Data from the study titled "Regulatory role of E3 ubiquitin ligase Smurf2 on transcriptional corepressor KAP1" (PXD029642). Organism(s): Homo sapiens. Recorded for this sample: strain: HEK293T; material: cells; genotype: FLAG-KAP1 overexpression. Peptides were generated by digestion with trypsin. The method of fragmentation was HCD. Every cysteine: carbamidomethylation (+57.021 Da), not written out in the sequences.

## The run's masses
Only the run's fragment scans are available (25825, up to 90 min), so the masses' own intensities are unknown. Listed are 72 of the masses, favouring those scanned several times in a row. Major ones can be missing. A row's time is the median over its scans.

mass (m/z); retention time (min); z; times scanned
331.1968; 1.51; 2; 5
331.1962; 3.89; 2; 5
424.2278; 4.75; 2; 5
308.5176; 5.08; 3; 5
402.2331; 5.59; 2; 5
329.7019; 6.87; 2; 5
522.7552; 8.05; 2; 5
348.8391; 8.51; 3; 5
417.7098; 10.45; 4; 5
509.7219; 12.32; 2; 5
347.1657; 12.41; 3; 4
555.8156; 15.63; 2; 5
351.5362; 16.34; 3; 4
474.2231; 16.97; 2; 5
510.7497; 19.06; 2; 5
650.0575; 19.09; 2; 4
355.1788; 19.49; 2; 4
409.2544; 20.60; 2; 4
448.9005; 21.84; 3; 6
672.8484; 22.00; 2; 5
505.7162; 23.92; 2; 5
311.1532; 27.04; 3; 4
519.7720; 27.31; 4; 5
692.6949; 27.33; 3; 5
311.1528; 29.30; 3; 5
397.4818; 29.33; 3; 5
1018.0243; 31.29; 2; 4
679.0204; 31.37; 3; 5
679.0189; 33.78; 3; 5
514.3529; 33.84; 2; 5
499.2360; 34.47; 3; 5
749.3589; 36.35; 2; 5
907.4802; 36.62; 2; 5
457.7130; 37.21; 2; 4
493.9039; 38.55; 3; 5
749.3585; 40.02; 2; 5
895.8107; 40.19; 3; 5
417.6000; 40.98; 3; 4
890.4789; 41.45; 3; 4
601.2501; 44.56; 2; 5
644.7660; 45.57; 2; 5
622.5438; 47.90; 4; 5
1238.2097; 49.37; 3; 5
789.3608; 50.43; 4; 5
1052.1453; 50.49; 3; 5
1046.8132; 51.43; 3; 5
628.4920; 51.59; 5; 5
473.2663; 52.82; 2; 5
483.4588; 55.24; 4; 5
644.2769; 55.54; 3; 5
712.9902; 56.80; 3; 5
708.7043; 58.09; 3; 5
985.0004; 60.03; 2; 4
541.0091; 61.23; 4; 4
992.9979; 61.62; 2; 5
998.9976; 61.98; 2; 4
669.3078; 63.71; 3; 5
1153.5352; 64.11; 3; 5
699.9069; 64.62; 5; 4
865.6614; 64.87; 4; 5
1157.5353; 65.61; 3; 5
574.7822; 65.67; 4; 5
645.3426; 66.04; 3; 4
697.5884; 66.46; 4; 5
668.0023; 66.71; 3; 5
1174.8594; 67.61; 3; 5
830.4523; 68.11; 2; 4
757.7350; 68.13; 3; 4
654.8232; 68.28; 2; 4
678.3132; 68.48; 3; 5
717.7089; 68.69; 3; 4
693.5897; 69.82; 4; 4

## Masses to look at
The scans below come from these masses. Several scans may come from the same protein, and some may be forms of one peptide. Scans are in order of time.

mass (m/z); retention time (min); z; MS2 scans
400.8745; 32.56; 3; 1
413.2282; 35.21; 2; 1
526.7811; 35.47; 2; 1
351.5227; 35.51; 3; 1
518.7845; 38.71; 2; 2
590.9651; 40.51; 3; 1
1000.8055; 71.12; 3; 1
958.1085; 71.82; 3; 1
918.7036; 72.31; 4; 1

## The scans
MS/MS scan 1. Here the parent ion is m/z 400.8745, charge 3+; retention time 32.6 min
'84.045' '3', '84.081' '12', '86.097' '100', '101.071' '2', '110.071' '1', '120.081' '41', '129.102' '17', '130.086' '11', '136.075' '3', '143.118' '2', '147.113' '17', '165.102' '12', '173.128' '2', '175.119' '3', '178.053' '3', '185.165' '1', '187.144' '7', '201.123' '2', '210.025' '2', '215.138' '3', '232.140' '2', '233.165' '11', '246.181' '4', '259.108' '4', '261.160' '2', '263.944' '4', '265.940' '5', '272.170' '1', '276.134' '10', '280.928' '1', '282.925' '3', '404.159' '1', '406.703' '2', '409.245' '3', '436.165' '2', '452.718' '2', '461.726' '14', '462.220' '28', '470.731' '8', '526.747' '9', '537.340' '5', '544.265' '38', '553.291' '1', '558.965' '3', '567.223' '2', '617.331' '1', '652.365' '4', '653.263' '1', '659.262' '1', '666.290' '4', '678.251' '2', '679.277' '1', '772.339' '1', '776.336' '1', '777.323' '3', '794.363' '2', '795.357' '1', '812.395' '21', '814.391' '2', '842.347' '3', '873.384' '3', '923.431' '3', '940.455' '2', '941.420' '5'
ID: IFQCDKYVK
Probability: 0.99
Protein: Zinc finger protein 738 (ZNF738, Q8NE65) (or a close relative)
Fragment annotation: 84.045 immonium Q-NH3, 84.081 immonium K-NH3, 86.097 immonium L/I, 101.071 immonium Q, 120.081 immonium F, 129.102 y1-H2O, 130.086 y1-NH3, 136.075 immonium Y, 147.113 y1, 233.165 a2, 246.181 y2, 261.160 b2, 276.134 internal-FQ, 404.159 internal-CDK, 406.703 y6++, 409.245 y3, 436.165 internal-FQC, 461.726 y7-H2O++, 462.220 y7-NH3++, 470.731 y7++, 537.340 y4, 544.265 y8++, 567.223 internal-CDKY, 652.365 y5, 812.395 y6, 923.431 y7-NH3, 940.455 y7

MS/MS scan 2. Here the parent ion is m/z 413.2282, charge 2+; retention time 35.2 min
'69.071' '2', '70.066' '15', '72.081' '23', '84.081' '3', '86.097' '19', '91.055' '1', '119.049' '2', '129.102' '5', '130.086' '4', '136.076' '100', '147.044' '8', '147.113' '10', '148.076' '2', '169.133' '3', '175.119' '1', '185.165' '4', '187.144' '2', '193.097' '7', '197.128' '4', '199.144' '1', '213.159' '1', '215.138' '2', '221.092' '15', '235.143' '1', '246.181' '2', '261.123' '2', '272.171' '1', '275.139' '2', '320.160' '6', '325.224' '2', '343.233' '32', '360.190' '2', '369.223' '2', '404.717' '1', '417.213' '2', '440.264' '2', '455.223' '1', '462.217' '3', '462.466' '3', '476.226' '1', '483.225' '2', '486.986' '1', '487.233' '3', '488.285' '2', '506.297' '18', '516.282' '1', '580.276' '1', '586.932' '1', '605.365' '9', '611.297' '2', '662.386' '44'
ID: YGVYPVK
Probability: 0.99
Protein: Zinc finger protein 738 (ZNF738, Q8NE65)
Fragment annotation: 70.066 immonium P, 72.081 immonium V, 84.081 immonium K-NH3, 129.102 y1-H2O, 130.086 y1-NH3, 136.076 immonium Y, 147.113 y1, 169.133 internal-PV-CO, 193.097 a2, 197.128 internal-PV, 221.092 b2, 246.181 y2, 261.123 internal-YP, 320.160 b3, 325.224 y3-H2O, 343.233 y3, 360.190 internal-VYP, 404.717 prec-NH3++, 417.213 internal-GVYP, 483.225 b4, 488.285 y4-H2O, 506.297 y4, 580.276 b5, 605.365 y5, 662.386 y6

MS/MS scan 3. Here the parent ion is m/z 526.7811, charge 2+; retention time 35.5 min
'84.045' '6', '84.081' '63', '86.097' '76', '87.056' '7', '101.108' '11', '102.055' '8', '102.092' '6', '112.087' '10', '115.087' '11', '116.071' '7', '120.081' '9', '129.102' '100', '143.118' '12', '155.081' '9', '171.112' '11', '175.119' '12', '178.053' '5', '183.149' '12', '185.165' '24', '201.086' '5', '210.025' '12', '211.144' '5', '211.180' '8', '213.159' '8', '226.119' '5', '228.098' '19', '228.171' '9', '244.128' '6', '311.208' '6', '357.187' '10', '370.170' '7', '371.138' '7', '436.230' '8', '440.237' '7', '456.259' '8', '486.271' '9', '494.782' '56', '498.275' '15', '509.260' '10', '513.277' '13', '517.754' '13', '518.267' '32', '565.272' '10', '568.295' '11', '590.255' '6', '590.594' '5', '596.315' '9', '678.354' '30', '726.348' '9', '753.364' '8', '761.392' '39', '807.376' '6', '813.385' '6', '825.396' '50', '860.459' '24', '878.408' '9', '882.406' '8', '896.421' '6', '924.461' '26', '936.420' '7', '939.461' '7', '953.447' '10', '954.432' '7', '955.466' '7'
ID: KVM(+15.99)LENFR
Probability: 0.99
Protein: Zinc finger protein 738 (ZNF738, Q8NE65)
Fragment annotation: 84.045 immonium E-H2O, 84.081 immonium K-NH3, 86.097 immonium L/I, 87.056 immonium N, 101.108 a1, 102.055 immonium E, 112.087 immonium R-NH3, 120.081 immonium F, 175.119 y1, 211.144 b2-NH3, 228.171 b2, 311.208 b3-CH4SO, 357.187 b6-H2O++, 436.230 y3, 494.782 prec-CH4SO++, 518.267 prec-NH3++, 565.272 y4, 678.354 y5, 761.392 y6-CH4SO, 807.376 y6-H2O, 825.396 y6, 860.459 y7-CH4SO, 924.461 y7

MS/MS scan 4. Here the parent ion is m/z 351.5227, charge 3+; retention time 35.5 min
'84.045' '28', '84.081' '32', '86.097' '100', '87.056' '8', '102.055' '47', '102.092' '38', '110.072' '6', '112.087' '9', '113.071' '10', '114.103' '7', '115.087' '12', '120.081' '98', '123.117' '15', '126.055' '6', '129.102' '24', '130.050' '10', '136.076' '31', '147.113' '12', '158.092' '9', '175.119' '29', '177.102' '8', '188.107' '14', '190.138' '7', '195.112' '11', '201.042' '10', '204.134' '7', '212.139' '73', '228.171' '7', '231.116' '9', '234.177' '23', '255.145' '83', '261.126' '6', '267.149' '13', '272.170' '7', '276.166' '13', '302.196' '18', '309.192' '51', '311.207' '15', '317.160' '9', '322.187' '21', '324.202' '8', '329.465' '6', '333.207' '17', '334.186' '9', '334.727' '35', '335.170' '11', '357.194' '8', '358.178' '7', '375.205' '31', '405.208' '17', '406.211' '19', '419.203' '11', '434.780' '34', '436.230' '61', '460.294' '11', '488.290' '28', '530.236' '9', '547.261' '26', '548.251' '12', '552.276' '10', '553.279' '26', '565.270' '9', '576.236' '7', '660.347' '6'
The same neutral mass as scan 3, at another charge and at about the same time. Recurring here: scan 3's b2, y1, y3 and y4.
ID: KVM(+15.99)LENFR
Probability: 0.99
Protein: Zinc finger protein 738 (ZNF738, Q8NE65)
Fragment annotation: 84.045 immonium E-H2O, 84.081 immonium K-NH3, 86.097 immonium L/I, 87.056 immonium N, 102.055 immonium E, 112.087 immonium R-NH3, 120.081 immonium F, 158.092 y1-NH3, 175.119 y1, 188.107 b3++, 228.171 b2, 311.207 b3-CH4SO, 322.187 y2, 357.194 b3-H2O, 358.178 b3-NH3, 375.205 b3, 419.203 y3-NH3, 436.230 y3, 460.294 a4, 488.290 b4, 547.261 y4-H2O, 548.251 y4-NH3, 565.270 y4, 660.347 y5-H2O

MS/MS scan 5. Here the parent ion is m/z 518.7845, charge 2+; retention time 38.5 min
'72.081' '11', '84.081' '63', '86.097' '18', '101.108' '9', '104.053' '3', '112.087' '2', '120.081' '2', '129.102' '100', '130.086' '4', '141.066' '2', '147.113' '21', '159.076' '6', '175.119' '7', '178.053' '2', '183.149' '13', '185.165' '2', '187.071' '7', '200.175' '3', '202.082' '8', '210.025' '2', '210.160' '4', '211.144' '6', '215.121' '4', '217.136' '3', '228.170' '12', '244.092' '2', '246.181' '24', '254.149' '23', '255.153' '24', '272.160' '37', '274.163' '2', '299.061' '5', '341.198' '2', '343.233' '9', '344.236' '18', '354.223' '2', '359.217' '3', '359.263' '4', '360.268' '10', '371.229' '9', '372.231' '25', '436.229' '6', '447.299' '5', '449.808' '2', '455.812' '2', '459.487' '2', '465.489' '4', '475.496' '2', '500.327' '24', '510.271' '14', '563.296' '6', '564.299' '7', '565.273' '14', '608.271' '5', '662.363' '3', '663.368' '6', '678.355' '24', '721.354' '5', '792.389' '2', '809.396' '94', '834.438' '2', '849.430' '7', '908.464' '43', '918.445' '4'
Against scan 4, this peptide measures about 15.99 Da lighter. Shared peaks include that scan's b2, y1, y3 and y4.
ID: KVMLENFR
Probability: 0.99
Protein: Zinc finger protein 738 (ZNF738, Q8NE65)
Fragment annotation: 72.081 immonium V, 84.081 immonium K-NH3, 86.097 immonium L/I, 101.108 a1, 104.053 immonium M, 112.087 immonium R-NH3, 120.081 immonium F, 175.119 y1, 200.175 a2, 210.160 b2-H2O, 211.144 b2-NH3, 228.170 b2, 341.198 b3-H2O, 436.229 y3, 510.271 prec-NH3++, 565.273 y4, 678.355 y5, 809.396 y6, 908.464 y7

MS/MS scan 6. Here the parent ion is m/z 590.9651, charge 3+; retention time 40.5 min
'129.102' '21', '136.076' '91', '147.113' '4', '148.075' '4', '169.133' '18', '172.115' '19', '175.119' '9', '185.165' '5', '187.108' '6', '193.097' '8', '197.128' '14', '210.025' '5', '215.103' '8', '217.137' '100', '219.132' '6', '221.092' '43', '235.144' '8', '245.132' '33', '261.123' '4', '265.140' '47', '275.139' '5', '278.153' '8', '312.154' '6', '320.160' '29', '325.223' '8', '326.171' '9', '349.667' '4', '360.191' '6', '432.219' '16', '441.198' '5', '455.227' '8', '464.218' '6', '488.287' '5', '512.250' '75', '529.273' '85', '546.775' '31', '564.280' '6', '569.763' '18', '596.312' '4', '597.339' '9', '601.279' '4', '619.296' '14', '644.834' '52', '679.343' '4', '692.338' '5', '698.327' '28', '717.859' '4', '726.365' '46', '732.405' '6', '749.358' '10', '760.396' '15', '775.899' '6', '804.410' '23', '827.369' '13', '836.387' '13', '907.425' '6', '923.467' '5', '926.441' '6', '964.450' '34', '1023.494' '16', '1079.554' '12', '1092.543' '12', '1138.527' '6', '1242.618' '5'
Compared with scan 2, the neutral mass is about 945.43 Da heavier. Recurring here: scan 2's b2 and b3. Shifted by that mass: that scan's y1 to 1092.543 (y11 here).
ID: YGVYPVKGASGYPGAER
Probability: 0.99
Protein: Zinc finger protein 738 (ZNF738, Q8NE65)
Fragment annotation: 136.076 immonium Y, 169.133 internal-PV-CO, 175.119 y1, 193.097 a2, 197.128 internal-PV, 221.092 b2, 261.123 internal-YP, 265.140 y5++, 320.160 b3, 325.223 internal-PVK, 360.191 internal-VYP, 432.219 y4, 488.287 internal-YPVK, 512.250 y5-NH3, 529.273 y5, 546.775 y11++, 596.312 y12++, 644.834 y13++, 679.343 b6, 692.338 y6, 717.859 y14-NH3++, 726.365 y14++, 749.358 y7, 775.899 y15++, 804.410 y16++, 836.387 y8, 907.425 y9, 964.450 y10, 1079.554 b11, 1092.543 y11, 1242.618 b12

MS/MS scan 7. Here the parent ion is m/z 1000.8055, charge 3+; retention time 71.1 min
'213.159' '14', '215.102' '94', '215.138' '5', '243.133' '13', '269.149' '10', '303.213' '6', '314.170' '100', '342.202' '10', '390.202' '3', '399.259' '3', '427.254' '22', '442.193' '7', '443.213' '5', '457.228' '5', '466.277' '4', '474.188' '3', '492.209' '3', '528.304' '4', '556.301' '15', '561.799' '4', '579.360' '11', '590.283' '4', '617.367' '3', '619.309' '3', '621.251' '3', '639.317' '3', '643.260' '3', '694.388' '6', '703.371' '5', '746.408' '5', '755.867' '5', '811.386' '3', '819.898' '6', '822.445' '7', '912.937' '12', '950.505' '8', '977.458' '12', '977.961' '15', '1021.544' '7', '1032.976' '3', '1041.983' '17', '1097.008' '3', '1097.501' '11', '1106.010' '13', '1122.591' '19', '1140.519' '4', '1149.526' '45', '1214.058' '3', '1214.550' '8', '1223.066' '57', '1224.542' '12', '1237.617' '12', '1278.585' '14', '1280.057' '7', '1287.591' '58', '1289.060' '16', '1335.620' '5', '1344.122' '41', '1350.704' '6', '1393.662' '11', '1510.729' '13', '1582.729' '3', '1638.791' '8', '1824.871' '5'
ID: DVVIEFSQEEWQCLDTAQQDLYRK
Probability: 0.99
Protein: Zinc finger protein 738 (ZNF738, Q8NE65)
Fragment annotation: 213.159 internal-VI, 215.102 b2, 215.138 internal-IE-CO, 243.133 internal-IE, 303.213 y2, 314.170 b3, 342.202 internal-VIE, 390.202 internal-IEF, 399.259 a4, 427.254 b4, 466.277 y3, 492.209 internal-EFSQ, 528.304 a5, 556.301 b5, 561.799 y9++, 579.360 y4, 619.309 y10++, 694.388 y5, 703.371 b6, 755.867 y12++, 811.386 y13-NH3++, 819.898 y13++, 822.445 y6, 912.937 y14++, 950.505 y7, 977.458 y15++, 977.961 y15++ M+1, 1021.544 y8, 1032.976 y16-H2O++, 1041.983 y16++, 1097.008 y17-H2O++, 1097.501 y17-NH3++, 1106.010 y17++, 1122.591 y9, 1140.519 y18-H2O++, 1149.526 y18++, 1214.058 y19-H2O++, 1214.550 y19-NH3++, 1223.066 y19++, 1237.617 y10, 1278.585 y20-H2O++, 1287.591 y20++, 1335.620 y21-NH3++, 1344.122 y21++, 1350.704 y11, 1393.662 y22++, 1510.729 y12, 1638.791 y13, 1824.871 y14

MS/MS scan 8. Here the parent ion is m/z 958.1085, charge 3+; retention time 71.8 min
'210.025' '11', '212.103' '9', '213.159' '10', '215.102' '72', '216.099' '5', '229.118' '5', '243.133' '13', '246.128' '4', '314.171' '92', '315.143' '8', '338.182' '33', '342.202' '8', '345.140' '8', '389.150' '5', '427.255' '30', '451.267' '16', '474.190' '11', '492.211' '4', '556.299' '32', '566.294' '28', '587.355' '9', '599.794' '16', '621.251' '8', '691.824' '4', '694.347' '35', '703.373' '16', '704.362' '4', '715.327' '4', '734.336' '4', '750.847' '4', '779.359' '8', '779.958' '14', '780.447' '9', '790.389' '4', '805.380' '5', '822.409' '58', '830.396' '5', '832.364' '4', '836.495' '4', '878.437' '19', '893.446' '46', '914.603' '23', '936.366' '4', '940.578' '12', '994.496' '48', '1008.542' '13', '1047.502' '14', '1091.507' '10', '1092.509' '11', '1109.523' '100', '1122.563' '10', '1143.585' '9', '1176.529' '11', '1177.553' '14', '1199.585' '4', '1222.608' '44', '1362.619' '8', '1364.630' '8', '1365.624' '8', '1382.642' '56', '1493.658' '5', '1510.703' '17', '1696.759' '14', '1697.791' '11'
Relative to scan 7, this peptide measures about 128.09 Da lighter. Recurring here: that scan's b2, b3, b4, b5 and b6. Moved by the same mass: scan 7's y3 to 338.182 (y2 here), y4 to 451.267 (y3 here), y5 to 566.294 (y4 here), y6 to 694.347 (y5 here), y7 to 822.409 (y6 here).
ID: DVVIEFSQEEWQCLDTAQQDLYR
Probability: 0.99
Protein: Zinc finger protein 738 (ZNF738, Q8NE65)
Fragment annotation: 213.159 internal-VI, 215.102 b2, 216.099 internal-SQ, 229.118 internal-LD, 243.133 internal-IE, 314.171 b3, 315.143 internal-WQ, 338.182 y2, 342.202 internal-VIE, 345.140 internal-SQE, 389.150 internal-CLD, 427.255 b4, 451.267 y3, 492.211 internal-EFSQ, 556.299 b5, 566.294 y4, 691.824 y11++, 694.347 y5, 703.373 b6, 790.389 b7, 805.380 y6-NH3, 822.409 y6, 893.446 y7, 994.496 y8, 1047.502 b9, 1091.507 y9-H2O, 1092.509 y9-NH3, 1109.523 y9, 1176.529 b10, 1222.608 y10, 1362.619 b11, 1364.630 y11-H2O, 1365.624 y11-NH3, 1382.642 y11, 1493.658 y12-NH3, 1510.703 y12, 1696.759 y13

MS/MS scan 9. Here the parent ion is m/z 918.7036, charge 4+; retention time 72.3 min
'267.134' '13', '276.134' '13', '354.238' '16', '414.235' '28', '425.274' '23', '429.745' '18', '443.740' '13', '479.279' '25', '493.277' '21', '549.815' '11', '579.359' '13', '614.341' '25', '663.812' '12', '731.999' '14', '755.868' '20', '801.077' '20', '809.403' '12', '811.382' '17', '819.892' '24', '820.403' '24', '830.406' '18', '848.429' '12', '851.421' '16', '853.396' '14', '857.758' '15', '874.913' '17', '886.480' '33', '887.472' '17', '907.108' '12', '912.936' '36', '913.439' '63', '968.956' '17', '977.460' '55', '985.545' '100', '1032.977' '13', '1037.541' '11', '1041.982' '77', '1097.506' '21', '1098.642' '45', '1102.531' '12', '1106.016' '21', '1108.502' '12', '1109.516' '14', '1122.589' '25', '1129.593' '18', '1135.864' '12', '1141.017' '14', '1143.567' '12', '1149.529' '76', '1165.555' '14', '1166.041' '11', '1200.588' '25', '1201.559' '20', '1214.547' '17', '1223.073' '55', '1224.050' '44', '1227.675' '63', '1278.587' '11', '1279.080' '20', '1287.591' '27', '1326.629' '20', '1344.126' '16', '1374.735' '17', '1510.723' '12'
Against scan 7, this peptide measures about 671.39 Da heavier. Recurring here: that scan's y14++, y15++, y16++, y17++, y18++, y19++, y20++ and y21++. Shifted by that mass: scan 7's b2 to 886.480 (b8 here), b3 to 985.545 (b9 here), b4 to 1098.642 (b10 here), b5 to 1227.675 (b11 here), b6 to 1374.735 (b12 here).
ID: GPLTFRDVVIEFSQEEWQCLDTAQQDLYRK
Probability: 0.90
Protein: Zinc finger protein 738 (ZNF738, Q8NE65)
Fragment annotation: 443.740 b8++, 493.277 b9++, 549.815 b10++, 579.359 y4, 614.341 b11++, 755.868 y12++, 811.382 y13-NH3++, 819.892 y13++, 851.421 b15-NH3++, 886.480 b8, 912.936 y14++, 913.439 y14++ M+1, 968.956 y15-NH3++, 977.460 y15++, 985.545 b9, 1032.977 y16-H2O++, 1041.982 y16++, 1097.506 y17-NH3++, 1098.642 b10, 1106.016 y17++, 1122.589 y9, 1141.017 y18-NH3++, 1149.529 y18++, 1214.547 y19-NH3++, 1223.073 y19++, 1227.675 b11, 1278.587 y20-H2O++, 1279.080 y20-NH3++, 1287.591 y20++, 1344.126 y21++, 1374.735 b12, 1510.723 y12

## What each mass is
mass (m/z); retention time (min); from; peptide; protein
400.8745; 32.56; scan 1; IFQCDKYVK; ZNF738 (or a close relative)
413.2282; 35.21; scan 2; YGVYPVK; ZNF738
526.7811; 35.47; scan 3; KVM(+15.99)LENFR; ZNF738
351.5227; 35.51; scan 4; KVM(+15.99)LENFR; ZNF738
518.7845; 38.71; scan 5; KVMLENFR; ZNF738
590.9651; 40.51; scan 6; YGVYPVKGASGYPGAER; ZNF738
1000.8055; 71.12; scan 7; DVVIEFSQEEWQCLDTAQQDLYRK; ZNF738
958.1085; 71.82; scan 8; DVVIEFSQEEWQCLDTAQQDLYR; ZNF738
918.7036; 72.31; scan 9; GPLTFRDVVIEFSQEEWQCLDTAQQDLYRK; ZNF738

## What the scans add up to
- Scans 1, 2, 3, 4, 5, 6, 7, 8 and 9: 7 peptides of Zinc finger protein 738 (ZNF738, Q8NE65). These scans cover residues 6-22, 33-69 and 175-183 of its 375 residues. 1 of the peptides could also come from a close relative.